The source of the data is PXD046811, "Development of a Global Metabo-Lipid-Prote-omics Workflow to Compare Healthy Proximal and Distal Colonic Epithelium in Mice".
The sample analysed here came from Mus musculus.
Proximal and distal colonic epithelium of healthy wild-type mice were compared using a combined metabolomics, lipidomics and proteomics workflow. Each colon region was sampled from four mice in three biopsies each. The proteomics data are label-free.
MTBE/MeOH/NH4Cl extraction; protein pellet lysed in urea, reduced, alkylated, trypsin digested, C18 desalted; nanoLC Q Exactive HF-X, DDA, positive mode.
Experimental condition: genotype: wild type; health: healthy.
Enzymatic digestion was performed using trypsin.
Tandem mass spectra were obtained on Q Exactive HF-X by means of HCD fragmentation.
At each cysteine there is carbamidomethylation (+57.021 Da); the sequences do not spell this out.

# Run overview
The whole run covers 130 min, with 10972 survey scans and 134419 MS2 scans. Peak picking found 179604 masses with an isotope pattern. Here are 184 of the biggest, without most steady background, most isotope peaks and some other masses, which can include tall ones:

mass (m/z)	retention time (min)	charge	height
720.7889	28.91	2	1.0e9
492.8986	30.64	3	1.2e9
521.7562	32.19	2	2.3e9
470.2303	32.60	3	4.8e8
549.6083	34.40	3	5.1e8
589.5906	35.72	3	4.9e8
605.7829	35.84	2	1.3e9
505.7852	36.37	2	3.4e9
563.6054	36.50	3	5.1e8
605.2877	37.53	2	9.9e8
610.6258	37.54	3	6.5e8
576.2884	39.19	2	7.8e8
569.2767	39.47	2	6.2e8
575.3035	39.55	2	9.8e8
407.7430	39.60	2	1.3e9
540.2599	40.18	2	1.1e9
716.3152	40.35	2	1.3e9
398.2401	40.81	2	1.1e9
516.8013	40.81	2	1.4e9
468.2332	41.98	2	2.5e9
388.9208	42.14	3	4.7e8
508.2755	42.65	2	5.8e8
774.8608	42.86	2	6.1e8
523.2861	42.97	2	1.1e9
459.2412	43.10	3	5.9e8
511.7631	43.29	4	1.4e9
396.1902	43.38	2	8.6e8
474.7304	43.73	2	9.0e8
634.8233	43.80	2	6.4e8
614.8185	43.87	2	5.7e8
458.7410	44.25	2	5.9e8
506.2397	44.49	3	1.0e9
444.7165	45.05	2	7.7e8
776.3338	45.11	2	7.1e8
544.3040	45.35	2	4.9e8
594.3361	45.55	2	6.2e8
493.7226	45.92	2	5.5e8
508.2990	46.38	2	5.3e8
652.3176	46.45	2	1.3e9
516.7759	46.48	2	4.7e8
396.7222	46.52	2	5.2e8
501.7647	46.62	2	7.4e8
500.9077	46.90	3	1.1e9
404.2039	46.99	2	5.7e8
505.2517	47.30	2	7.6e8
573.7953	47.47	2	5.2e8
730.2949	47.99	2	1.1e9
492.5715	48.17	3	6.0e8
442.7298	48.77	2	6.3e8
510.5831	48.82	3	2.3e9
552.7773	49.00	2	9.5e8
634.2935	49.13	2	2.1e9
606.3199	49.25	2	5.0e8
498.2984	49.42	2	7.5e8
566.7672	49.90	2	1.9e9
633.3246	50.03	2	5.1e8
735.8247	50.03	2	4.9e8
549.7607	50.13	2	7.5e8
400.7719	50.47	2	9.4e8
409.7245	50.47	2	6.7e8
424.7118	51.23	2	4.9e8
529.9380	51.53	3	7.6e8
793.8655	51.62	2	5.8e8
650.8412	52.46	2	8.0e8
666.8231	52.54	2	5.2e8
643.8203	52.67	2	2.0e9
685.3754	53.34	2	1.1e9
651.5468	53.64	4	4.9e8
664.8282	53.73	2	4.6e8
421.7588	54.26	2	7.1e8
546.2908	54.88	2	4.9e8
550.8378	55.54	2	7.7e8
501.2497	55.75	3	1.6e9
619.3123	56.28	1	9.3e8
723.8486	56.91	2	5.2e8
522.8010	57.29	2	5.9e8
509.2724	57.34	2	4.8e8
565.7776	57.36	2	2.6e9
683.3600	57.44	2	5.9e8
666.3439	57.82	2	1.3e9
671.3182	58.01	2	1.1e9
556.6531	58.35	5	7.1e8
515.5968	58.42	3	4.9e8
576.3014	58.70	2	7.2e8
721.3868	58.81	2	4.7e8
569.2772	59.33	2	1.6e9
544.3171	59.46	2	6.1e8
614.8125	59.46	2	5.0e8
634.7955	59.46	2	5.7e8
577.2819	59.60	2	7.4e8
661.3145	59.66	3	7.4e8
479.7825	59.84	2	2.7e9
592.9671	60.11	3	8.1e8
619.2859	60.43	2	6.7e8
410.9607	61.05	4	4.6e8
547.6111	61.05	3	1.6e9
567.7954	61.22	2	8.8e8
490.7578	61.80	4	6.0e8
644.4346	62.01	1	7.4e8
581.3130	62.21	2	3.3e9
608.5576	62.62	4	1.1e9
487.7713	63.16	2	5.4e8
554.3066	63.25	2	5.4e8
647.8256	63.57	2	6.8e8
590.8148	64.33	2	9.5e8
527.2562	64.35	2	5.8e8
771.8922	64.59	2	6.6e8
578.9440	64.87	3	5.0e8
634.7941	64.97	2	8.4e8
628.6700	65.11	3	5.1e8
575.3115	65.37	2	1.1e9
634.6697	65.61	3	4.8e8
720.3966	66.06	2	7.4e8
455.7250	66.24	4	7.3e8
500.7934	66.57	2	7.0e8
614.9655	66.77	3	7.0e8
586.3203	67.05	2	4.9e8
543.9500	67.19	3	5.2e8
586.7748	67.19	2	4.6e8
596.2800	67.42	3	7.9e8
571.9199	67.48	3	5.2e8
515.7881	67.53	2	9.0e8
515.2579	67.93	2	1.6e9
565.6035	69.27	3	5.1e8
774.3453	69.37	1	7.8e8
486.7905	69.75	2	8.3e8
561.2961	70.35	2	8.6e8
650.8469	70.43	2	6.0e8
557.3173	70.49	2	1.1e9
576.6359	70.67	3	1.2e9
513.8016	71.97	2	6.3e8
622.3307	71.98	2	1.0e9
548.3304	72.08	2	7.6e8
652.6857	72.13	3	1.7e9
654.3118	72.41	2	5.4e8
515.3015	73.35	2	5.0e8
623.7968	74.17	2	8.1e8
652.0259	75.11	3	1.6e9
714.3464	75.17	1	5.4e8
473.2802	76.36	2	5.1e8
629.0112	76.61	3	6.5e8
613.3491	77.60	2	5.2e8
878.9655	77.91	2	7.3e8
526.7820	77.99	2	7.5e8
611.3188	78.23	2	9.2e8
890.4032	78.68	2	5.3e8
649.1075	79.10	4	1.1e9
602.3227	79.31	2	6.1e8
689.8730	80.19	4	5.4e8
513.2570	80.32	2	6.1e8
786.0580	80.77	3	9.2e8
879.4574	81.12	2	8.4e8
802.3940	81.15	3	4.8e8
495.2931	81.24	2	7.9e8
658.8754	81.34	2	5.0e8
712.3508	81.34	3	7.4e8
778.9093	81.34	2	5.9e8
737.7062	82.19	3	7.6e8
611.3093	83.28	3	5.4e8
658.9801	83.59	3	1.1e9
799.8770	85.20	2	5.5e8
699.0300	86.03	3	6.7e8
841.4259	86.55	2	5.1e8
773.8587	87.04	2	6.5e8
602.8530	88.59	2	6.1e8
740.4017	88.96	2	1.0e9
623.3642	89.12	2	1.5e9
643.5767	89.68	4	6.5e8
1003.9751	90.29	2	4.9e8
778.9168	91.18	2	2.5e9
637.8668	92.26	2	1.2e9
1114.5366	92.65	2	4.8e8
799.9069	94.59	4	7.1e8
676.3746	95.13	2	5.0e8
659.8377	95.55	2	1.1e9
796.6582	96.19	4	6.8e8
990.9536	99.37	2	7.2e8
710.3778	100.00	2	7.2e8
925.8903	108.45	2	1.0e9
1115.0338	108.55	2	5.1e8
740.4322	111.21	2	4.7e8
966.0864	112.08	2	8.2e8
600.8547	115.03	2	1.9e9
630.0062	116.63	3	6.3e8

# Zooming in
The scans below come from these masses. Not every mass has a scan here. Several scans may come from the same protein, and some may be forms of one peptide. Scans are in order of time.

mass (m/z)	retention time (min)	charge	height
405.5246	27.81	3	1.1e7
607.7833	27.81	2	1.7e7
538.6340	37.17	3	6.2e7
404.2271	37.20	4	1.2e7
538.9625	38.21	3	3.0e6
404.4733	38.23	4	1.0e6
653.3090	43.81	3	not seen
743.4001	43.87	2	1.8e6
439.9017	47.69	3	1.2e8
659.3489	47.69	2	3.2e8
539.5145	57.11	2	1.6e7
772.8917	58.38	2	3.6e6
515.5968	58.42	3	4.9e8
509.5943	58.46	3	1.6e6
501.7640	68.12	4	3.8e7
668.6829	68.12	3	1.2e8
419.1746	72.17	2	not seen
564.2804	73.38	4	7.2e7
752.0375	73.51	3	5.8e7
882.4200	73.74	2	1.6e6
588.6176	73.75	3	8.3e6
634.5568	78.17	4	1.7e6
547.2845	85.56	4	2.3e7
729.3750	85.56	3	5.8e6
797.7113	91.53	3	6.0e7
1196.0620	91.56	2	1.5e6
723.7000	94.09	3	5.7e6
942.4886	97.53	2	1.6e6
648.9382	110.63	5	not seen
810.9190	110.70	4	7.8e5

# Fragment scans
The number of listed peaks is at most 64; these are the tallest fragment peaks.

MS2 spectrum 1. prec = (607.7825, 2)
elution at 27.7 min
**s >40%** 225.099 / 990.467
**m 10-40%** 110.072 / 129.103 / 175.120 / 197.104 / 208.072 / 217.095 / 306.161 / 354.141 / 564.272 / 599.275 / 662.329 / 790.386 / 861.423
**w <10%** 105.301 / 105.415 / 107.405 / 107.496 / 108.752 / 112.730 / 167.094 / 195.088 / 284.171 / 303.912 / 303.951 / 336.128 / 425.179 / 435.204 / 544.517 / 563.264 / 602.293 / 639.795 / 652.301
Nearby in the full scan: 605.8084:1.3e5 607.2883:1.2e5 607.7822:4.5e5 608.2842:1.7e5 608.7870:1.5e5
Ion assignments: 175.120 [y1], 306.161 [y2], 435.204 [y3], 563.264 [y4], 662.329 [y5], 790.386 [y6], 861.423 [y7], 990.467 [y8], 564.272 [y9++], 225.099 [b2], 354.141 [b3], 425.179 [b4], 652.301 [b6], 336.128 [b3-H2O], 197.104 [a2], 599.275 [precursor-NH3++], 110.072 [immonium H]
Plausible peptides:
#1 SHEAQVQEMR - 0.99
Protein: Myosin-11 (Myh11, O08638)

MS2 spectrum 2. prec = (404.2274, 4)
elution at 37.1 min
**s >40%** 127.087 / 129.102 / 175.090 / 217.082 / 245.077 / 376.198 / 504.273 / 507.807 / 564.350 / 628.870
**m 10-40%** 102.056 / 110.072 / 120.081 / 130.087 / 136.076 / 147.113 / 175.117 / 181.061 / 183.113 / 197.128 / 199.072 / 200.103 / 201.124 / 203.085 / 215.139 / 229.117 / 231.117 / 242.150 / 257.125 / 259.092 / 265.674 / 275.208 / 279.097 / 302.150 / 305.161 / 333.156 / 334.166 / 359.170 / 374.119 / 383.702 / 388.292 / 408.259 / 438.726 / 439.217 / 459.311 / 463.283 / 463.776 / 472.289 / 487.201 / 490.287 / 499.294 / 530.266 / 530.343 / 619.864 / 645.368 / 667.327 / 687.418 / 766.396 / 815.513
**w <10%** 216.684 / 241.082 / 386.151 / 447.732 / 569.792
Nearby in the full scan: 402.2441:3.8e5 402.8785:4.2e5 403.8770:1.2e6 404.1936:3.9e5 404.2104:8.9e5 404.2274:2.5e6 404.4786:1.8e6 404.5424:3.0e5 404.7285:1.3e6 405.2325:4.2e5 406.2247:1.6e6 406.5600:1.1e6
Ion assignments: 147.113 [y1], 275.208 [y2], 388.292 [y3], 687.418 [y6], 815.513 [y7], 408.259 [y7++], 472.289 [y8++], 507.807 [y9++], 564.350 [y10++], 628.870 [y11++], 229.117 [b2], 487.201 [b4], 129.102 [y1-H2O], 130.087 [y1-NH3], 463.776 [y8-NH3++], 499.294 [y9-NH3++], 619.864 [y11-H2O++], 201.124 [a2], 374.119 [int(DEE)], 102.056 [immonium E]
Plausible peptides:
#1 LDEEIAQKNNALKK - 0.99
Protein: Myosin-11 (Myh11, O08638)

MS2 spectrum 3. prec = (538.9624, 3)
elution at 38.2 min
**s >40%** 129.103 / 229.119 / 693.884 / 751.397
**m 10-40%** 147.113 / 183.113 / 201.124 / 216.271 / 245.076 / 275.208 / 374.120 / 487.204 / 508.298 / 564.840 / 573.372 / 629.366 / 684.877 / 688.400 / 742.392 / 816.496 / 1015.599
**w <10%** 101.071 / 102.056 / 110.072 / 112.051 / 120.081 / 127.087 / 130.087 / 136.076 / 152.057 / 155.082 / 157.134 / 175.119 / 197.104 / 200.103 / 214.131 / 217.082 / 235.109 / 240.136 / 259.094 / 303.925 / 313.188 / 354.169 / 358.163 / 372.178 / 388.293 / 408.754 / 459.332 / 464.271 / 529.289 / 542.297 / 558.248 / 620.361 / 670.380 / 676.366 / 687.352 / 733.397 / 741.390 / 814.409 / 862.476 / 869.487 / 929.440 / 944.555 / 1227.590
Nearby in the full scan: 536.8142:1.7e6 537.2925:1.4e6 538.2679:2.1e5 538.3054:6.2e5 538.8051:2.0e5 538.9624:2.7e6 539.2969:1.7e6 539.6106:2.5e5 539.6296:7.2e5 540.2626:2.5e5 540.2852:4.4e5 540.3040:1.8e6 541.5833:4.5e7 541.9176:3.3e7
Relative to scan 2, the neutral mass is about 0.98 Da heavier. The peaks in common include scan 2's b2, b4, y1, y2 and y3. Moved by the same mass, divided by the ion's charge: scan 2's y6 to 688.400, y7 to 816.496, y7++ to 408.754, y9++ to 508.298, y10++ to 564.840.
Ion assignments: 147.113 [y1], 275.208 [y2], 388.293 [y3], 459.332 [y4], 573.372 [y5], 688.400 [y6], 816.496 [y7], 408.754 [y7++], 944.555 [y8], 1015.599 [y9], 508.298 [y9++], 564.840 [y10++], 629.366 [y11++], 693.884 [y12++], 751.397 [y13++], 229.119 [b2], 358.163 [b3], 487.204 [b4], 1227.590 [b11], 129.103 [y1-H2O], 130.087 [y1-NH3], 464.271 [y8-NH3++], 620.361 [y11-H2O++], 684.877 [y12-H2O++], 742.392 [y13-H2O++], 201.124 [a2], 200.103 [int(AQ)], 217.082 [int(DE-CO)], 245.076 [int(DE)], 259.094 [int(EE)], 313.188 [int(IAQ)], 354.169 [int(EEI-H2O)], 372.178 [int(EEI)], 374.120 [int(DEE)], 101.071 [immonium Q], 102.056 [immonium E]
Plausible peptides:
#1 LDEEIAQKN[+0.9840]NALKK - 0.95
Protein: Myosin-11 (Myh11, O08638)

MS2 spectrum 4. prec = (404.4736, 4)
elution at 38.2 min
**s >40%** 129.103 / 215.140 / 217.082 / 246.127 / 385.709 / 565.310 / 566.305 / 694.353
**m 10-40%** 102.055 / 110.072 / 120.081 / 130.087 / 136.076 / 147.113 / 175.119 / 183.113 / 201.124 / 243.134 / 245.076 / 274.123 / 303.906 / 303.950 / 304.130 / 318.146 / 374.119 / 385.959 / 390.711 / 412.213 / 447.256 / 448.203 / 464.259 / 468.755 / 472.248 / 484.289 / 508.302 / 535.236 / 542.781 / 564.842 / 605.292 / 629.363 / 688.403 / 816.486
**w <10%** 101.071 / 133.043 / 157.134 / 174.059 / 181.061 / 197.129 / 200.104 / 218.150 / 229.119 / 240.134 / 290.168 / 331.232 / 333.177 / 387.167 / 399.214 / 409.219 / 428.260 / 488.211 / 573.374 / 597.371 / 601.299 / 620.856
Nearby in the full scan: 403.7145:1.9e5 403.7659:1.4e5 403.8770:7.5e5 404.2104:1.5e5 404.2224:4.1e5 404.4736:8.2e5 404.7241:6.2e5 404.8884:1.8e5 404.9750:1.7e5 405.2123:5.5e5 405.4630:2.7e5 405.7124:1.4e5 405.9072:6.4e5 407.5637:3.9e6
The same neutral mass as scan 3, in a different charge state and at about the same time. Shared peaks include that scan's b2, y1, y5, y6, y9++, y10++ and y11++.
Ion assignments: 147.113 [y1], 573.374 [y5], 688.403 [y6], 508.302 [y9++], 564.842 [y10++], 629.363 [y11++], 229.119 [b2], 129.103 [y1-H2O], 130.087 [y1-NH3], 620.856 [y11-NH3++], 605.292 [b11-H2O++], 201.124 [a2], 101.071 [immonium Q], 102.055 [immonium E]
Plausible peptides:
#1 LDEEIAQKN[+0.9840]NALKK - 0.95
Protein: Myosin-11 (Myh11, O08638)

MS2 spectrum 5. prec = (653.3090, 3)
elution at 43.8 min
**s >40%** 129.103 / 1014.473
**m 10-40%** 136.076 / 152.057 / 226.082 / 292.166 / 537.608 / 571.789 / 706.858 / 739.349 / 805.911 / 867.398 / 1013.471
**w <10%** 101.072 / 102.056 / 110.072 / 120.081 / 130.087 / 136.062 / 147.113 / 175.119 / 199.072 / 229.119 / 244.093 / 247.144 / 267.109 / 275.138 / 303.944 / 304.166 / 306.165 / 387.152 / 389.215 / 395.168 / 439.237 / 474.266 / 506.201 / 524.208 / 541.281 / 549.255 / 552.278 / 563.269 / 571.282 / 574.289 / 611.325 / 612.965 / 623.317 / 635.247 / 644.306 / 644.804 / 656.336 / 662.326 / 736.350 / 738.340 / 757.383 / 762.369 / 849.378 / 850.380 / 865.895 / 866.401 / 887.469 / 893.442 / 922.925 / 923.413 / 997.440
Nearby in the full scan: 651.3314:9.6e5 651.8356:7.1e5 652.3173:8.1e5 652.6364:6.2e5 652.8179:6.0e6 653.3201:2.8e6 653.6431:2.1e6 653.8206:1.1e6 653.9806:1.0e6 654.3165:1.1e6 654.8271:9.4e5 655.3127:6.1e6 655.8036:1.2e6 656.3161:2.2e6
Relative to scan 1, the neutral mass is about 743.35 Da heavier. Recurring here: that scan's y1, y2, y4 and y5.
Ion assignments: 175.119 [y1], 306.165 [y2], 563.269 [y4], 662.326 [y5], 736.350 [y12++], 922.925 [y15++], 229.119 [b2], 549.255 [b9++], 762.369 [b13++], 644.306 [y5-H2O], 101.072 [immonium Q], 102.056 [immonium E], 110.072 [immonium H]
Plausible peptides:
#1 LDEETRSHEAQVQEMR - 0.80
Protein: Myosin-11 (Myh11, O08638), if the peptide is right

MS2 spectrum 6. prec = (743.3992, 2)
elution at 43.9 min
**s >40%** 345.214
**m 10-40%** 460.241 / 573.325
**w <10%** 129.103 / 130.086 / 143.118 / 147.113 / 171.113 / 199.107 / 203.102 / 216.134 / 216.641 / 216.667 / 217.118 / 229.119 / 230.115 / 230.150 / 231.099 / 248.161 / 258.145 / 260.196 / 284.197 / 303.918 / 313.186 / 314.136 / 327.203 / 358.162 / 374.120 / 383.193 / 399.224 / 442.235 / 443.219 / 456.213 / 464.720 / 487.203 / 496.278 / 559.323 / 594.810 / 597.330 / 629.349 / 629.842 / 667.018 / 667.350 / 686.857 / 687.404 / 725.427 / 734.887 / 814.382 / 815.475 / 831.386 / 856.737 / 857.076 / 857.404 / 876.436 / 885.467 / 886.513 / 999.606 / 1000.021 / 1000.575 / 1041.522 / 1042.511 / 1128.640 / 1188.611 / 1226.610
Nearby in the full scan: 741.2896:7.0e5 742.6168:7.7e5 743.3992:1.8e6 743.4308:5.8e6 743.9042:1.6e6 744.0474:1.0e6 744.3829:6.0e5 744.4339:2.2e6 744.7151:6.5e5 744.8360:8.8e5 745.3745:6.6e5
Against scan 2, the neutral mass is about 128.10 Da lighter. The peaks in common include scan 2's b2, b4 and y1. Shifted by that mass: scan 2's y3 to 260.196 (y2 here), y6 to 559.323 (y5 here).
Ion assignments: 147.113 [y1], 260.196 [y2], 559.323 [y5], 815.475 [y7], 886.513 [y8], 999.606 [y9], 1128.640 [y10], 629.349 [y11++], 686.857 [y12++], 229.119 [b2], 358.162 [b3], 487.203 [b4], 1041.522 [b9], 1226.610 [b11], 129.103 [y1-H2O], 130.086 [y1-NH3], 734.887 [precursor-NH3++]
Plausible peptides:
#1 LDEEIAQKNNALK - 0.99
Protein: Myosin-11 (Myh11, O08638)

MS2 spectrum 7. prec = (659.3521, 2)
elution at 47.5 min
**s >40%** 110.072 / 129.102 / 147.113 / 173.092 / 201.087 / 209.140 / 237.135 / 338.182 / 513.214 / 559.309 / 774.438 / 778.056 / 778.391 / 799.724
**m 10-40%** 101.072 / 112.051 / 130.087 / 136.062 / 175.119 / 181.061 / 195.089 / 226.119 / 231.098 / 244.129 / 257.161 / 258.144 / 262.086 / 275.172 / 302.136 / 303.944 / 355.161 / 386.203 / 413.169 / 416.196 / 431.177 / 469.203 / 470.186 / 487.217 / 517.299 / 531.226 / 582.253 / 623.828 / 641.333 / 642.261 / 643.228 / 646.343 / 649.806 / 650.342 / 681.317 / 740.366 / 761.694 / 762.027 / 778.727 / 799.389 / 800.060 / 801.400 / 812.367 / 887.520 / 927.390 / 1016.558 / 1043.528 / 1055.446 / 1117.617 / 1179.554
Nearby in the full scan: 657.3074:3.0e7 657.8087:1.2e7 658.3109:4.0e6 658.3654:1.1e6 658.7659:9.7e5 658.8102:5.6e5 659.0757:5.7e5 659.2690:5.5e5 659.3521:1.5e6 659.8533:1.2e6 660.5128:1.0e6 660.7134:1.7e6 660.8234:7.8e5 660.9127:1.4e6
Ion assignments: 147.113 [y1], 275.172 [y2], 517.299 [y4], 646.343 [y5], 774.438 [y6], 887.520 [y7], 1016.558 [y8], 1117.617 [y9], 559.309 [y9++], 623.828 [y10++], 201.087 [b2], 302.136 [b3], 431.177 [b4], 801.400 [b7], 1043.528 [b9], 129.102 [y1-H2O], 130.087 [y1-NH3], 257.161 [y2-H2O], 258.144 [y2-NH3], 386.203 [y3-H2O], 413.169 [b4-H2O], 173.092 [a2], 650.342 [precursor-H2O++], 101.072 [immonium Q]
Plausible peptides:
#1 AETELKELEQK - 0.99
Protein: Myosin-11 (Myh11, O08638)

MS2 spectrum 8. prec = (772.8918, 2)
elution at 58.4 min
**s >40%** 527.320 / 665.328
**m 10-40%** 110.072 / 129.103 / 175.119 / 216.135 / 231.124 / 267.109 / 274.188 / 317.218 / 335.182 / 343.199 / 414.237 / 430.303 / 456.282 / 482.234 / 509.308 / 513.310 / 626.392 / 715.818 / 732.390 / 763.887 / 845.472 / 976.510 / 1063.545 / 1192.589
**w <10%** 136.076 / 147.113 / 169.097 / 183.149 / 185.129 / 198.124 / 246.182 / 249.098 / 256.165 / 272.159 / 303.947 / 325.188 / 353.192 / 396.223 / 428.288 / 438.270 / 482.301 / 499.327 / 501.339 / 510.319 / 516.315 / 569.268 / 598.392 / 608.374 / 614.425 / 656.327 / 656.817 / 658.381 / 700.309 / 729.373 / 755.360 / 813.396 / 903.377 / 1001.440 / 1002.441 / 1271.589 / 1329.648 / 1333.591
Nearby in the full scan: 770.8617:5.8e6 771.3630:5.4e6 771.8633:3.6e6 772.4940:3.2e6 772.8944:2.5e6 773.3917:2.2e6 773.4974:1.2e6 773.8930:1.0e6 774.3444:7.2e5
Ion assignments: 175.119 [y1], 274.188 [y2], 516.315 [y4], 732.390 [y6], 845.472 [y7], 976.510 [y8], 1063.545 [y9], 1192.589 [y10], 1329.648 [y11], 665.328 [y11++], 729.373 [y12++], 216.135 [b2], 353.192 [b3], 482.234 [b4], 569.268 [b5], 700.309 [b6], 813.396 [b7], 1271.589 [b11], 414.237 [y7-H2O++], 656.327 [y11-H2O++], 656.817 [y11-NH3++], 198.124 [b2-H2O], 335.182 [b3-H2O], 763.887 [precursor-H2O++], 249.098 [int(HE-H2O)], 267.109 [int(HE)], 110.072 [immonium H]
Plausible peptides:
#1 SKHESMISELEVR - 0.99
Protein: Myosin-11 (Myh11, O08638)

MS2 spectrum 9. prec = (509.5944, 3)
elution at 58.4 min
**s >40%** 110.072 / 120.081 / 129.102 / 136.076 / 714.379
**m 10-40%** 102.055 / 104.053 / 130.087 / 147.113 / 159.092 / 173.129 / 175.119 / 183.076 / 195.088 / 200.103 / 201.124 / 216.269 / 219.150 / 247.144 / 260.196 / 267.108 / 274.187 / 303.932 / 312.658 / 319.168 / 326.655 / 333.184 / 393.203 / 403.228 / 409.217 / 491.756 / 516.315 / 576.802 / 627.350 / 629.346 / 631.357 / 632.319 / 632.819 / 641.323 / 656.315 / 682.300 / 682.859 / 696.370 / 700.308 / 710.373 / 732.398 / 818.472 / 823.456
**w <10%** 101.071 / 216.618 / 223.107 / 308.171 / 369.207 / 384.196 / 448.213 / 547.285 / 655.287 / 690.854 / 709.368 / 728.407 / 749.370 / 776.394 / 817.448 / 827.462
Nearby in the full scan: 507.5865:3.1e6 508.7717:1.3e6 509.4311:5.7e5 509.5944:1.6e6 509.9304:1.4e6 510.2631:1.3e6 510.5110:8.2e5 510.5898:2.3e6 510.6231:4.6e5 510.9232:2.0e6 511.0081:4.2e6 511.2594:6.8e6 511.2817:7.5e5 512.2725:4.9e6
Against scan 8, the neutral mass is about 18.01 Da lighter. Shared peaks include that scan's b6, y1, y2 and y4. Shifted by that mass, divided by the ion's charge: scan 8's y6 to 714.379, y7 to 827.462, y11++ to 656.315.
Ion assignments: 175.119 [y1], 274.187 [y2], 403.228 [y3], 516.315 [y4], 627.350 [y5], 714.379 [y6], 827.462 [y7], 656.315 [y11++], 700.308 [b6], 696.370 [y6-H2O], 682.300 [b6-H2O], 102.055 [immonium E], 104.053 [immonium M], 110.072 [immonium H]
Plausible peptides:
#1 SKHESMISE[-18.0106]LEVR - 0.75
#2 SKHESMIS[-18.0106]ELEVR - 0.15
Too few site-determining ions to place the modification firmly.
Protein: Myosin-11 (Myh11, O08638)

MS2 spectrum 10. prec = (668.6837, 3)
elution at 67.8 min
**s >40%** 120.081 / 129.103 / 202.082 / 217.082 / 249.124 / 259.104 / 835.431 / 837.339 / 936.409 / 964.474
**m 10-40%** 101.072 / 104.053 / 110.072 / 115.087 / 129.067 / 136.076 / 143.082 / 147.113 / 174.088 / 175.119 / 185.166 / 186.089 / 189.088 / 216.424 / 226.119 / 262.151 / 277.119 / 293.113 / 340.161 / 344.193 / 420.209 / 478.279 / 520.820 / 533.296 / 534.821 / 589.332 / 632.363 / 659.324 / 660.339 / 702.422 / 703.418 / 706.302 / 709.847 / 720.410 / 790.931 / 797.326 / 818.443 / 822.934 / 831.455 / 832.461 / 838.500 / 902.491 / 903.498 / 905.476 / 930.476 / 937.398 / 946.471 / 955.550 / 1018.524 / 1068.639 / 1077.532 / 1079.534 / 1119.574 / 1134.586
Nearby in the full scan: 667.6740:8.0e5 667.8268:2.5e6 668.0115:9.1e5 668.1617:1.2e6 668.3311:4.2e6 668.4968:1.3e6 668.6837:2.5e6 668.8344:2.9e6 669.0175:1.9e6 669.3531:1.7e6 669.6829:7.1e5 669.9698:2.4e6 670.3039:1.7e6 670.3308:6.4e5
Ion assignments: 147.113 [y1], 706.302 [y6], 837.339 [y7], 936.409 [y8], 955.550 [b8], 478.279 [b8++], 1068.639 [b9], 534.821 [b9++], 129.103 [y1-H2O], 101.072 [immonium Q], 104.053 [immonium M]
Plausible peptides:
#1 IKKLEDDILVMDDQNSK - 0.90
Protein: Myosin-11 (Myh11, O08638)

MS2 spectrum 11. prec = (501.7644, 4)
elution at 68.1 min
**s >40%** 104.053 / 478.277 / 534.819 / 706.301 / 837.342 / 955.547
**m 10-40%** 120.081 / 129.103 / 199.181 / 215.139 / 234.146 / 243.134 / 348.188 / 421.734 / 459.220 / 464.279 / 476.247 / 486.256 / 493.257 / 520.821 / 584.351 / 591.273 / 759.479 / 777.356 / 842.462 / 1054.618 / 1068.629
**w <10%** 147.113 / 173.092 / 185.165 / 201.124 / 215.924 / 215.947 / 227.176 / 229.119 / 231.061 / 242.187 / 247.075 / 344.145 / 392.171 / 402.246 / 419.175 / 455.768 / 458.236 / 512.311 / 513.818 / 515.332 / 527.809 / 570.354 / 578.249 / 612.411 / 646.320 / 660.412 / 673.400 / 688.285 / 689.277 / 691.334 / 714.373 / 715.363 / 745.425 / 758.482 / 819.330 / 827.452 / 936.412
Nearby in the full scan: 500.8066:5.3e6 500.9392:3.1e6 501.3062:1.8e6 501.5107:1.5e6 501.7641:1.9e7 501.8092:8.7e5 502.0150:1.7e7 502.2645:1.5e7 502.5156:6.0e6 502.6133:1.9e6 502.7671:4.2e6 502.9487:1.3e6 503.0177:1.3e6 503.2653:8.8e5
The same neutral mass as scan 10, in a different charge state and at about the same time. Recurring here: that scan's b8, b8++, b9, b9++, y1, y6, y7 and y8.
Ion assignments: 147.113 [y1], 234.146 [y2], 348.188 [y3], 476.247 [y4], 591.273 [y5], 706.301 [y6], 837.342 [y7], 419.175 [y7++], 936.412 [y8], 242.187 [b2], 612.411 [b5], 842.462 [b7], 421.734 [b7++], 955.547 [b8], 478.277 [b8++], 1068.629 [b9], 534.819 [b9++], 584.351 [b10++], 129.103 [y1-H2O], 458.236 [y4-H2O], 459.220 [y4-NH3], 688.285 [y6-H2O], 689.277 [y6-NH3], 819.330 [y7-H2O], 199.181 [int(IL-CO)], 201.124 [int(DI-CO)], 215.139 [int(LE-CO)], 227.176 [int(IL)], 229.119 [int(DI)], 231.061 [int(DD)], 243.134 [int(LE)], 247.075 [int(MD)], 344.145 [int(DDI)], 486.256 [int(KLED)], 104.053 [immonium M]
Plausible peptides:
#1 IKKLEDDILVMDDQNSK - 0.99
Protein: Myosin-11 (Myh11, O08638)

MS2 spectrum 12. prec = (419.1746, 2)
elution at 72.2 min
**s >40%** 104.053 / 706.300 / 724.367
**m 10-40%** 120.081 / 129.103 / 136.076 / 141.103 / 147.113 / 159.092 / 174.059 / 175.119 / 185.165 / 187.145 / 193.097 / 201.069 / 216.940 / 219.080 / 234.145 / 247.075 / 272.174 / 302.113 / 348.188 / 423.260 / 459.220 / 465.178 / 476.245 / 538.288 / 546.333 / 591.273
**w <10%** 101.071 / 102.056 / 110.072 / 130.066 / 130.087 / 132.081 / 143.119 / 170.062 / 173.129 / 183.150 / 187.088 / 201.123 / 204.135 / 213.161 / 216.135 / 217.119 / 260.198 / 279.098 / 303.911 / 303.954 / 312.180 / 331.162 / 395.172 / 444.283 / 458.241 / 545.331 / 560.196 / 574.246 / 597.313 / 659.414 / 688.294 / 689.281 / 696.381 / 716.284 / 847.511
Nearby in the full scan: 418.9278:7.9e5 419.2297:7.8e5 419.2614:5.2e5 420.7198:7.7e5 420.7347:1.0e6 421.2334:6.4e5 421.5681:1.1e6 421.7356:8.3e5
Against scan 11, the neutral mass is about 1166.69 Da lighter. Recurring here: scan 11's y1, y2, y3, y4, y5 and y6.
Ion assignments: 147.113 [y1], 234.145 [y2], 348.188 [y3], 476.245 [y4], 591.273 [y5], 706.300 [y6], 247.075 [b2], 129.103 [y1-H2O], 130.087 [y1-NH3], 216.135 [y2-H2O], 217.119 [y2-NH3], 331.162 [y3-NH3], 459.220 [y4-NH3], 574.246 [y5-NH3], 688.294 [y6-H2O], 219.080 [a2], 101.071 [immonium Q], 104.053 [immonium M]
Plausible peptides:
#1 MDDQNSK - 0.99
Protein: Myosin-11 (Myh11, O08638)

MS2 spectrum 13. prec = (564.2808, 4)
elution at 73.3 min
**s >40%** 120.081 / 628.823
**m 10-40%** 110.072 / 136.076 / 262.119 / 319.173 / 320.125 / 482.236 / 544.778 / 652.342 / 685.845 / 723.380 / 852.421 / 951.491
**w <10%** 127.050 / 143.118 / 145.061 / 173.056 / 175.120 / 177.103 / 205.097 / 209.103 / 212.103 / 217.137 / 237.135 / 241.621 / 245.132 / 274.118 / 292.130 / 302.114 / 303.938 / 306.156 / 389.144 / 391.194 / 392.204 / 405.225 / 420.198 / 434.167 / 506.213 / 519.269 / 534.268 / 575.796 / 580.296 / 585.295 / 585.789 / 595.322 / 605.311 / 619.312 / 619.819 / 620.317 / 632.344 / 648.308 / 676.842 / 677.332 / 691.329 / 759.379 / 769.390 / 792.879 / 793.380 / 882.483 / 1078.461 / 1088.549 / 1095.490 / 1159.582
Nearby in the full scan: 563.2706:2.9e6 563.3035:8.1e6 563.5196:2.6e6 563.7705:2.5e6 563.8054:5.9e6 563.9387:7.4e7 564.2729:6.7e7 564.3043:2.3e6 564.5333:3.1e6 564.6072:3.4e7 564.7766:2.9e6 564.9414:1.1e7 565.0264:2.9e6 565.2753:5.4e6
Ion assignments: 175.120 [y1], 391.194 [y3], 506.213 [y4], 619.312 [y5], 575.796 [b10++], 632.344 [b11++], 110.072 [immonium H]
Plausible peptides:
#1 IRELEGHISDLQEDLDSER - 0.90
Protein: Myosin-11 (Myh11, O08638)
Further peaks fit a co-eluting peptide: DGFNPAHVEAGLYGSR (3+, m/z 563.94): 173.056 [b2], 319.173 [y3], 320.125 [b3], 434.167 [b4], 482.236 [y4], 595.322 [y5], 652.342 [y6], 723.380 [y7], 852.421 [y8], 951.491 [y9], 1088.549 [y10], 1095.490 [b11], 1159.582 [y11]

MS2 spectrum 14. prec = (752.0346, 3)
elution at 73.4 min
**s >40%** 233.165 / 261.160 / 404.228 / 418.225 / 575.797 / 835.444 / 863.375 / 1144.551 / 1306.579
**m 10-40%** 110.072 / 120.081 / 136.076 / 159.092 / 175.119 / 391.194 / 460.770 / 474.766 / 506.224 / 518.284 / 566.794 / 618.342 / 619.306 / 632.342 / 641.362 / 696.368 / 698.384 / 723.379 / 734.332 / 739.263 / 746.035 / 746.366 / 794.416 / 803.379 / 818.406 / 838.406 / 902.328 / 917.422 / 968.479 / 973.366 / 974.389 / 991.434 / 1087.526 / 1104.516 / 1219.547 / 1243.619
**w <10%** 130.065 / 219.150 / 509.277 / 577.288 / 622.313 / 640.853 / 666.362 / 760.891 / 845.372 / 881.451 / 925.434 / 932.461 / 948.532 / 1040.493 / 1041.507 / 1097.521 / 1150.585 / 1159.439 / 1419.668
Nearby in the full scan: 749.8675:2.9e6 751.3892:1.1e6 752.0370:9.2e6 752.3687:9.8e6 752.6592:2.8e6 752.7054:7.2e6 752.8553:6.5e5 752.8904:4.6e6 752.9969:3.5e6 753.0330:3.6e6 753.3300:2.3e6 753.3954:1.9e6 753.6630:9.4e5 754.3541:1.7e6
The same neutral mass as scan 13, at another charge and at about the same time. The peaks in common include that scan's b10++, b11++, y1, y3, y4 and y5.
Ion assignments: 175.119 [y1], 391.194 [y3], 506.224 [y4], 619.306 [y5], 734.332 [y6], 863.375 [y7], 991.434 [y8], 1104.516 [y9], 1219.547 [y10], 1306.579 [y11], 1419.668 [y12], 641.362 [b5], 698.384 [b6], 835.444 [b7], 418.225 [b7++], 948.532 [b8], 474.766 [b8++], 518.284 [b9++], 1150.585 [b10], 575.797 [b10++], 632.342 [b11++], 696.368 [b12++], 760.891 [b13++], 818.406 [b14++], 932.461 [b16++], 1040.493 [b18++], 845.372 [y7-H2O], 509.277 [b9-H2O++], 566.794 [b10-H2O++], 746.035 [precursor-H2O+++], 746.366 [precursor-NH3+++], 110.072 [immonium H]
Plausible peptides:
#1 IRELEGHISDLQEDLDSER - 0.99
Protein: Myosin-11 (Myh11, O08638)
Further peaks fit a co-eluting peptide: IFVGGLNPEATEEK (2+, m/z 752.39): 261.160 [b2], 803.379 [y7], 917.422 [y8], 1087.526 [y10], 1144.551 [y11], 1243.619 [y12]

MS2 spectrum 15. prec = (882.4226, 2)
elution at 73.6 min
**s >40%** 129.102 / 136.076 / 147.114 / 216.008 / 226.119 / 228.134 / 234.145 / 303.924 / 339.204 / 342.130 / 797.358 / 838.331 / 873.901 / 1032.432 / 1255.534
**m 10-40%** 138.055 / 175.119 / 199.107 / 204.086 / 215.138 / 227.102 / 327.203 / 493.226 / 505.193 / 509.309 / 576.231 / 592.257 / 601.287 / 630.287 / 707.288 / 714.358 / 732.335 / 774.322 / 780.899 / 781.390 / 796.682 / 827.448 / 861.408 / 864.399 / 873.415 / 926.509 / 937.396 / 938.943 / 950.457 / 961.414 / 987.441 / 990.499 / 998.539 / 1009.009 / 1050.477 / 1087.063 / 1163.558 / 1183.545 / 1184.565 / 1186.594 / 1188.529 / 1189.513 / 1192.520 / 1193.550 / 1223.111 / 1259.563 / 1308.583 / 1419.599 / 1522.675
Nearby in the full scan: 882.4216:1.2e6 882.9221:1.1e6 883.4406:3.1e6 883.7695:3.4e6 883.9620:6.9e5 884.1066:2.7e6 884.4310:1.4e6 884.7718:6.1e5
Ion assignments: 147.114 [y1], 234.145 [y2], 592.257 [y5], 707.288 [y6], 838.331 [y7], 937.396 [y8], 1050.477 [y9], 1163.558 [y10], 1522.675 [y13], 601.287 [b5], 714.358 [b6], 827.448 [b7], 926.509 [b8], 129.102 [y1-H2O], 873.415 [precursor-H2O++], 873.901 [precursor-NH3++]
Plausible peptides:
#1 KLEDDILVMDDQN[+0.9840]SK - 0.85
#2 KLEDDILVMDDQ[+0.9840]NSK - 0.15
Too few site-determining ions to place the modification firmly.
Protein: Myosin-11 (Myh11, O08638)

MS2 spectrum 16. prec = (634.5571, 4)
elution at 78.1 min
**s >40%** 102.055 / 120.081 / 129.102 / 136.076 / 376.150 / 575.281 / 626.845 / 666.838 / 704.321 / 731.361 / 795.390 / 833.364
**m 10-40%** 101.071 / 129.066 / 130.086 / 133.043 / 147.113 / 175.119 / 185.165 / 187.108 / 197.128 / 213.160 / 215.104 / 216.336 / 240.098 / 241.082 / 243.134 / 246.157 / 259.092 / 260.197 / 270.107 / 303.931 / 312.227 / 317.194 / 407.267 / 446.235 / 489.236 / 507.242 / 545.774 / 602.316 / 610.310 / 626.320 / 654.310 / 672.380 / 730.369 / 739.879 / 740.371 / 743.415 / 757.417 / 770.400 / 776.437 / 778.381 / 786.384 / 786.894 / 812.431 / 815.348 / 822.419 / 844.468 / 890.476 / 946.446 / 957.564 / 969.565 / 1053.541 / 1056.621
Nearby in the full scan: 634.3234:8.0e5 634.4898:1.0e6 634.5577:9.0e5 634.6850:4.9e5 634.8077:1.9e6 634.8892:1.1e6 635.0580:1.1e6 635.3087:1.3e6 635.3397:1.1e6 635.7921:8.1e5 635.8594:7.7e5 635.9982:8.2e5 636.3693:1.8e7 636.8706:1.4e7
Ion assignments: 175.119 [y1], 246.157 [y2], 317.194 [y3], 446.235 [y4], 575.281 [y5], 704.321 [y6], 833.364 [y7], 946.446 [y8], 129.102 [b2++], 130.086 [b3+++], 545.774 [b9++], 602.316 [b10++], 666.838 [b11++], 731.361 [b12++], 795.390 [b13++], 654.310 [b16+++], 815.348 [y7-H2O], 786.384 [b13-H2O++], 241.082 [int(EE-H2O)], 243.134 [int(LE)], 259.092 [int(EE)], 489.236 [int(M[+15.9949]LDL)], 101.071 [immonium Q], 102.055 [immonium E]
Plausible peptides:
#1 KKMAQQM[+15.9949]LDLEEQLEEEEAAR - 0.60
#2 KKM[+15.9949]AQQMLDLEEQLEEEEAAR - 0.40
Too few site-determining ions to place the modification firmly.
Protein: Myosin-11 (Myh11, O08638)

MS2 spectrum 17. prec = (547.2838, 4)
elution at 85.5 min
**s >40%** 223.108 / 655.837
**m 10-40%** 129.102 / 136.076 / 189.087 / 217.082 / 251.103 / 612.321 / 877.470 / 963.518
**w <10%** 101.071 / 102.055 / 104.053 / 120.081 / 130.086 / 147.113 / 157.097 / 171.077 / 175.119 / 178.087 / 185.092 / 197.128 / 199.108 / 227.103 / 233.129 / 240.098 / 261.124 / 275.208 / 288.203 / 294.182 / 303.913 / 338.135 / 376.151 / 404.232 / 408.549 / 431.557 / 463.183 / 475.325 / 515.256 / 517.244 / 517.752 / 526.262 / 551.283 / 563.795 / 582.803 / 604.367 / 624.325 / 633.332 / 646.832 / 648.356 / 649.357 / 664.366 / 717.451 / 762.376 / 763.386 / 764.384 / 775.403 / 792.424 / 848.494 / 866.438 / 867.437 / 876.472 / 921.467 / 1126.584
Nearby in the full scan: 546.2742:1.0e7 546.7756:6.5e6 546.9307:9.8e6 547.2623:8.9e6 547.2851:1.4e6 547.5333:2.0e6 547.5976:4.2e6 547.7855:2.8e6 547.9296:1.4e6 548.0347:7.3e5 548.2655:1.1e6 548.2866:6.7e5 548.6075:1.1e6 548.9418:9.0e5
Ion assignments: 147.113 [y1], 294.182 [y2], 551.283 [y4], 664.366 [y5], 792.424 [y6], 921.467 [y7], 526.262 [b9++], 582.803 [b10++], 633.332 [b11++], 129.102 [y1-H2O], 130.086 [y1-NH3], 404.232 [y3-H2O], 775.403 [y6-NH3], 120.081 [b2-H2O++], 517.752 [b9-NH3++], 624.325 [b11-H2O++], 101.071 [a1], 102.055 [immonium E]
Plausible peptides:
#1 QKHTQAVEELTEQLEQFK - 0.90
Protein: Myosin-11 (Myh11, O08638)

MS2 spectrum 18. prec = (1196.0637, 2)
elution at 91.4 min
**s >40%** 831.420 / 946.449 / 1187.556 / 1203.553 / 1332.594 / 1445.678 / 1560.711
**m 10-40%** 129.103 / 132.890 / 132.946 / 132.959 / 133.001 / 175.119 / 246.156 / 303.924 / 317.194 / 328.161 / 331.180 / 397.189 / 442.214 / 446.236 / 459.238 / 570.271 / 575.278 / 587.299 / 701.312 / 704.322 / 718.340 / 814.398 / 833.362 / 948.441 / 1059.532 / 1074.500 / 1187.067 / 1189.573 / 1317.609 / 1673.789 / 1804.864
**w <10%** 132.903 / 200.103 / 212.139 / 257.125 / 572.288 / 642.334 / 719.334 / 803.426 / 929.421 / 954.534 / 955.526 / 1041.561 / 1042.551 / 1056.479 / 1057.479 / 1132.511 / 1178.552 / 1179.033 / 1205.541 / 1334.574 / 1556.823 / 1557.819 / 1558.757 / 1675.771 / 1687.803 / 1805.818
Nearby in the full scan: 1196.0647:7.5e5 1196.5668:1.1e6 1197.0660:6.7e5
Ion assignments: 175.119 [y1], 246.156 [y2], 317.194 [y3], 446.236 [y4], 575.278 [y5], 704.322 [y6], 833.362 [y7], 1074.500 [y9], 1203.553 [y10], 1332.594 [y11], 1560.711 [y13], 1673.789 [y14], 331.180 [b3], 459.238 [b4], 587.299 [b5], 718.340 [b6], 831.420 [b7], 946.449 [b8], 1059.532 [b9], 1317.609 [b11], 1445.678 [b12], 1558.757 [b13], 1687.803 [b14], 1057.479 [y9-NH3], 442.214 [b4-NH3], 570.271 [b5-NH3], 701.312 [b6-NH3], 814.398 [b7-NH3], 929.421 [b8-NH3], 803.426 [a7], 1187.067 [precursor-H2O++], 1187.556 [precursor-NH3++], 200.103 [int(AQ)], 257.125 [int(QQ)], 328.161 [int(AQQ)]
Plausible peptides:
#1 KMAQQMLDLEEQLEEEEAAR - 0.99
Protein: Myosin-11 (Myh11, O08638)

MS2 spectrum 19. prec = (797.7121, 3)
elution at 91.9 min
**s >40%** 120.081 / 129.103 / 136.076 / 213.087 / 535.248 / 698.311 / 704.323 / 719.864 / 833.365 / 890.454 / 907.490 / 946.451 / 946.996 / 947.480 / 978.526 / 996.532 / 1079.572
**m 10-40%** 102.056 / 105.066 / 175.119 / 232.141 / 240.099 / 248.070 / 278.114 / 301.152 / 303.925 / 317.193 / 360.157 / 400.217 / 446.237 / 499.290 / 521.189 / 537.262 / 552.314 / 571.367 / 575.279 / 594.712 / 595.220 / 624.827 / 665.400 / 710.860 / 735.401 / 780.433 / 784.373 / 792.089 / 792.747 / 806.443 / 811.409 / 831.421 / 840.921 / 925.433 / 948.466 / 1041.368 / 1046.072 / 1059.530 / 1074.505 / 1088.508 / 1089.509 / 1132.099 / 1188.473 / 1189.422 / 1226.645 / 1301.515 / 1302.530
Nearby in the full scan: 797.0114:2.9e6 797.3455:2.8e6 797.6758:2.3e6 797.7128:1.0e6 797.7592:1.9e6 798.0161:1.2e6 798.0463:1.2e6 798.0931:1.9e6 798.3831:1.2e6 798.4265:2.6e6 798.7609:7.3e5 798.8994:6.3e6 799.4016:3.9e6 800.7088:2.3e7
Same neutral mass as scan 18, in a different charge state and at about the same time. Shared peaks include that scan's b9, y1, y3, y4, y5, y6, y7 and y9.
Ion assignments: 175.119 [y1], 317.193 [y3], 446.237 [y4], 575.279 [y5], 704.323 [y6], 833.365 [y7], 1074.505 [y9], 831.421 [b7], 946.451 [b8], 1059.530 [b9], 102.056 [immonium E]
Plausible peptides:
#1 KMAQQMLDLEEQLEEEEAAR - 0.99
Protein: Myosin-11 (Myh11, O08638)

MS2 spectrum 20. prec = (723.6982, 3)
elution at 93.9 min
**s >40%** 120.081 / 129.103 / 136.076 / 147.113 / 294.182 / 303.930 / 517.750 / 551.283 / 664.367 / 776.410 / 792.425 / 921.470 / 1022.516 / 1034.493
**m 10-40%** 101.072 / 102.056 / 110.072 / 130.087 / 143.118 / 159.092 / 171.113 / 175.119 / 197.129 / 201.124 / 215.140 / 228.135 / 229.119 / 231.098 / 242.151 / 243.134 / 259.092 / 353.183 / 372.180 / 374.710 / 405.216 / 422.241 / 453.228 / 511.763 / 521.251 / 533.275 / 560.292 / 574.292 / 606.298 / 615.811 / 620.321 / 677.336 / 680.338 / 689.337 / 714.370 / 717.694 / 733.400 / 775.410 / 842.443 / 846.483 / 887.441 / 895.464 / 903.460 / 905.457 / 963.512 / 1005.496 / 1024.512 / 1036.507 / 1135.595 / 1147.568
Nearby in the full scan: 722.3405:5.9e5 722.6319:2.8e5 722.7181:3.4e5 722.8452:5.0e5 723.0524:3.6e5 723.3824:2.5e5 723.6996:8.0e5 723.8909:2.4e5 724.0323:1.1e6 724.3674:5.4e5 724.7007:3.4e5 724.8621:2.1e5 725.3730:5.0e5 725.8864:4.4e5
Against scan 17, this peptide measures about 17.03 Da lighter. The peaks in common include that scan's y1, y2, y4, y5, y6 and y7. Shifted by that mass, divided by the ion's charge: that scan's b9++ to 517.750, b10++ to 574.292.
Ion assignments: 147.113 [y1], 294.182 [y2], 422.241 [y3], 551.283 [y4], 664.367 [y5], 792.425 [y6], 921.470 [y7], 1022.516 [y8], 511.763 [y8++], 1135.595 [y9], 606.298 [b5], 677.336 [b6], 776.410 [b7], 905.457 [b8], 453.228 [b8++], 1034.493 [b9], 517.750 [b9++], 1147.568 [b10], 574.292 [b10++], 689.337 [b12++], 129.103 [y1-H2O], 130.087 [y1-NH3], 405.216 [y3-NH3], 533.275 [y4-H2O], 903.460 [y7-H2O], 1005.496 [y8-NH3], 887.441 [b8-H2O], 615.811 [b11-H2O++], 680.338 [b12-H2O++], 717.694 [precursor-H2O+++], 143.118 [int(AV-CO)], 171.113 [int(AV)], 197.129 [int(LT-H2O)], 201.124 [int(VE-CO)], 215.140 [int(LT)], 229.119 [int(VE)], 231.098 [int(TE)], 242.151 [int(QL)], 243.134 [int(EL)], 259.092 [int(EE)], 372.180 [int(EEL)], 101.072 [immonium Q], 102.056 [immonium E], 110.072 [immonium H], 120.081 [immonium F]
Plausible peptides:
#1 [-17.0265]-QKHTQAVEELTEQLEQFK - 0.99
Protein: Myosin-11 (Myh11, O08638)

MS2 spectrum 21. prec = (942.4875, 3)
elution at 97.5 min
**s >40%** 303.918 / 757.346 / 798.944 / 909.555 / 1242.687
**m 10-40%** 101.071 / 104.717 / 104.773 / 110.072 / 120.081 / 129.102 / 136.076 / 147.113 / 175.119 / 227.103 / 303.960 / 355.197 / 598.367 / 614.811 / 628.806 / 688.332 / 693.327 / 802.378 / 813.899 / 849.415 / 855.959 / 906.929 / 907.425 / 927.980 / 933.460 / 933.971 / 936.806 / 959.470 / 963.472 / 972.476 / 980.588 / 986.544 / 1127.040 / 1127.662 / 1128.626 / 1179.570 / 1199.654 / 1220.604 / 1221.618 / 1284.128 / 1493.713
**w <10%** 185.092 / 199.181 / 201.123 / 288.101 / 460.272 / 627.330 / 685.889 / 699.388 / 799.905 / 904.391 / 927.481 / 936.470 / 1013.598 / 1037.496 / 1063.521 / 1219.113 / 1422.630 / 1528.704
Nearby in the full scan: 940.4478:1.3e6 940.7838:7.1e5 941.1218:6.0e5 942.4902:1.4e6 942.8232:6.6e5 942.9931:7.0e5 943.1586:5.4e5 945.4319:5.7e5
Ion assignments: 147.113 [y1], 460.272 [y4], 1013.598 [y9], 1128.626 [y10], 1199.654 [y11], 927.481 [y16++], 699.388 [b6], 972.476 [b9], 628.806 [b11++], 693.327 [b12++], 757.346 [b13++], 813.899 [b14++], 849.415 [b15++], 906.929 [b16++], 963.472 [b17++], 1127.040 [b20++], 1219.113 [b22++], 129.102 [y1-H2O], 936.470 [precursor-H2O+++], 936.806 [precursor-NH3+++], 101.071 [immonium Q], 110.072 [immonium H], 120.081 [immonium F], 907.425 [b16++ 13C], 927.980 [y16++ 13C]
Plausible peptides:
#1 RKLEGDASDFHEQIADLQAQIAELK - 0.99
Protein: Myosin-11 (Myh11, O08638)

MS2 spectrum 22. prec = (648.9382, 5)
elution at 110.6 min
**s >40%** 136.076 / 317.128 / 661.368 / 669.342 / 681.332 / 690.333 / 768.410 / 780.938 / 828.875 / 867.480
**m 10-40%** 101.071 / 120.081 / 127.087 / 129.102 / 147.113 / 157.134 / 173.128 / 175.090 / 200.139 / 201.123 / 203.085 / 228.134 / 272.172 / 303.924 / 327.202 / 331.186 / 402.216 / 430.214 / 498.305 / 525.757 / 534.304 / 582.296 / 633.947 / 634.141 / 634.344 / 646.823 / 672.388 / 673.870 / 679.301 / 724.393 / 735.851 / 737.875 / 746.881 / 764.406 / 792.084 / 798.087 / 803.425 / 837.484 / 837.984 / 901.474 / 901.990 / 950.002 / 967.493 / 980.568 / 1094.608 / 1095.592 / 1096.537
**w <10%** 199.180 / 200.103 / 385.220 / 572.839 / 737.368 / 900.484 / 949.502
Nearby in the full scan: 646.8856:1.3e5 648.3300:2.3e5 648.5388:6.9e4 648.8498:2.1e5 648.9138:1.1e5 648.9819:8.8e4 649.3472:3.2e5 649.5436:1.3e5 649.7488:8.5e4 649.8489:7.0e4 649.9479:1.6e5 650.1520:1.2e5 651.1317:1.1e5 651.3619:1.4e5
Ion assignments: 147.113 [y1], 572.839 [y10++], 672.388 [y12++], 679.301 [b12++], 735.851 [b13++], 828.875 [b15++], 737.368 [b20+++], 129.102 [y1-H2O], 200.139 [y2-H2O], 201.123 [y2-NH3], 1096.537 [b20-H2O++], 101.071 [immonium Q], 120.081 [immonium F]
Plausible peptides:
#1 KLEGDASDFHEQIADLQAQIAELKMQLAK - 0.90
Protein: Myosin-11 (Myh11, O08638)
Further peaks fit a co-eluting peptide: AMNIVVPFMFK (2+, m/z 648.85): 203.085 [b2], 317.128 [b3], 430.214 [b4], 669.342 [y5], 768.410 [y6], 867.480 [y7], 980.568 [y8], 1094.608 [y9]

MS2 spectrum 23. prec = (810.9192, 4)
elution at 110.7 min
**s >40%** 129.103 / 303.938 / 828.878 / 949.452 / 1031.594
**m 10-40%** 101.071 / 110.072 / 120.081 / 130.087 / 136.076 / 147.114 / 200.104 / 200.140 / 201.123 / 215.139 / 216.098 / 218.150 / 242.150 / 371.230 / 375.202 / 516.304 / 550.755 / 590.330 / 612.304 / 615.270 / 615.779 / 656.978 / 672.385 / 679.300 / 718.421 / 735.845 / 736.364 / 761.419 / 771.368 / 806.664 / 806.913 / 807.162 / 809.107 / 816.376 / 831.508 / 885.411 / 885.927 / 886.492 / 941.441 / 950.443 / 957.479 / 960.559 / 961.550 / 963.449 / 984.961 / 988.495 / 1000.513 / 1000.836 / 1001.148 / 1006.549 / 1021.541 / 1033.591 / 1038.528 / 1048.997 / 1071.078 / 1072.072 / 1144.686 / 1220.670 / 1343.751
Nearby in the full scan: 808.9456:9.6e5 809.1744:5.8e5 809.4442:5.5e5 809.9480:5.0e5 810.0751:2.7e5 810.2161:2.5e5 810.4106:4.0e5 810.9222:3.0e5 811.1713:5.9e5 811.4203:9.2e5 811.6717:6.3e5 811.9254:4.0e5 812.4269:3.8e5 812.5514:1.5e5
The same neutral mass as scan 22, in a different charge state and at about the same time. Recurring here: scan 22's b12++, b13++, b15++, y1 and y12++.
Ion assignments: 147.114 [y1], 218.150 [y2], 590.330 [y5], 718.421 [y6], 831.508 [y7], 960.559 [y8], 1031.594 [y9], 516.304 [y9++], 1144.686 [y10], 1343.751 [y12], 672.385 [y12++], 1006.549 [y18++], 1071.078 [y19++], 809.107 [y21+++], 957.479 [y26+++], 1000.513 [y27+++], 371.230 [b3], 816.376 [b8], 963.449 [b9], 550.755 [b10++], 615.270 [b11++], 679.300 [b12++], 735.845 [b13++], 771.368 [b14++], 828.878 [b15++], 885.411 [b16++], 949.452 [b17++], 984.961 [b18++], 656.978 [b18+++], 1048.997 [b19++], 129.103 [y1-H2O], 130.087 [y1-NH3], 200.140 [y2-H2O], 201.123 [y2-NH3], 806.664 [precursor-NH3++++], 200.104 [int(QA)], 242.150 [int(QI)], 101.071 [immonium Q], 110.072 [immonium H], 120.081 [immonium F], 806.913 [precursor-NH3++++ 13C], 807.162 [precursor-NH3++++ 13C2]
Plausible peptides:
#1 KLEGDASDFHEQIADLQAQIAELKMQLAK - 0.99
Protein: Myosin-11 (Myh11, O08638)

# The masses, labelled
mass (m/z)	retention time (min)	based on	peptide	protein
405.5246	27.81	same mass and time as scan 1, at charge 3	SHEAQVQEMR	Myh11
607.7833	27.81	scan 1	SHEAQVQEMR	Myh11
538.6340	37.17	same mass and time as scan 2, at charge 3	LDEEIAQKNNALKK	Myh11
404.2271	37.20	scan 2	LDEEIAQKNNALKK	Myh11
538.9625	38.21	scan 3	LDEEIAQKN[+0.9840]NALKK	Myh11
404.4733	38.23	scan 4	LDEEIAQKN[+0.9840]NALKK	Myh11
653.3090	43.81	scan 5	LDEETRSHEAQVQEMR (uncertain)	Myh11, if the peptide is right
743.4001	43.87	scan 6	LDEEIAQKNNALK	Myh11
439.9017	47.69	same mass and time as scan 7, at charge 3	AETELKELEQK	Myh11
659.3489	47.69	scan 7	AETELKELEQK	Myh11
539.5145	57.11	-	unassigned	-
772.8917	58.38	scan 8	SKHESMISELEVR	Myh11
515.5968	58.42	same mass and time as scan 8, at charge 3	SKHESMISELEVR	Myh11
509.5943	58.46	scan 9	SKHESMISE[-18.0106]LEVR (site uncertain)	Myh11
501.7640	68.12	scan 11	IKKLEDDILVMDDQNSK	Myh11
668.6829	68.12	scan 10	IKKLEDDILVMDDQNSK	Myh11
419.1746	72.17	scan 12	MDDQNSK	Myh11
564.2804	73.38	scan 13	IRELEGHISDLQEDLDSER	Myh11
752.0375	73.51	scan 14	IRELEGHISDLQEDLDSER	Myh11
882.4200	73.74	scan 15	KLEDDILVMDDQN[+0.9840]SK (site uncertain)	Myh11
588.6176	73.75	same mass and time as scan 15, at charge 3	KLEDDILVMDDQN[+0.9840]SK (site uncertain)	Myh11
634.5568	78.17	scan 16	KKMAQQM[+15.9949]LDLEEQLEEEEAAR (site uncertain)	Myh11
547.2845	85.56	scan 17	QKHTQAVEELTEQLEQFK	Myh11
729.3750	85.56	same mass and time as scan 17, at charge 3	QKHTQAVEELTEQLEQFK	Myh11
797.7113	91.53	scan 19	KMAQQMLDLEEQLEEEEAAR	Myh11
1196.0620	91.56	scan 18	KMAQQMLDLEEQLEEEEAAR	Myh11
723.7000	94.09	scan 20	[-17.0265]-QKHTQAVEELTEQLEQFK	Myh11
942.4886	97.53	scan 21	RKLEGDASDFHEQIADLQAQIAELK	Myh11
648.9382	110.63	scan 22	KLEGDASDFHEQIADLQAQIAELKMQLAK	Myh11
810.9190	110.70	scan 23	KLEGDASDFHEQIADLQAQIAELKMQLAK	Myh11

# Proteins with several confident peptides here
- Scans 1, 2, 3, 4, 6, 7, 8, 9, 10, 11, 12, 13, 14, 15, 16, 17, 18, 19, 20, 21, 22 and 23: 14 peptides of Myosin-11 (Myh11, O08638). These scans cover residues 871-881, 946-966, 980-996, 1030-1042, 1058-1087, 1099-1131 and 1189-1216 of its 1972 residues. Scan 5 may belong here too.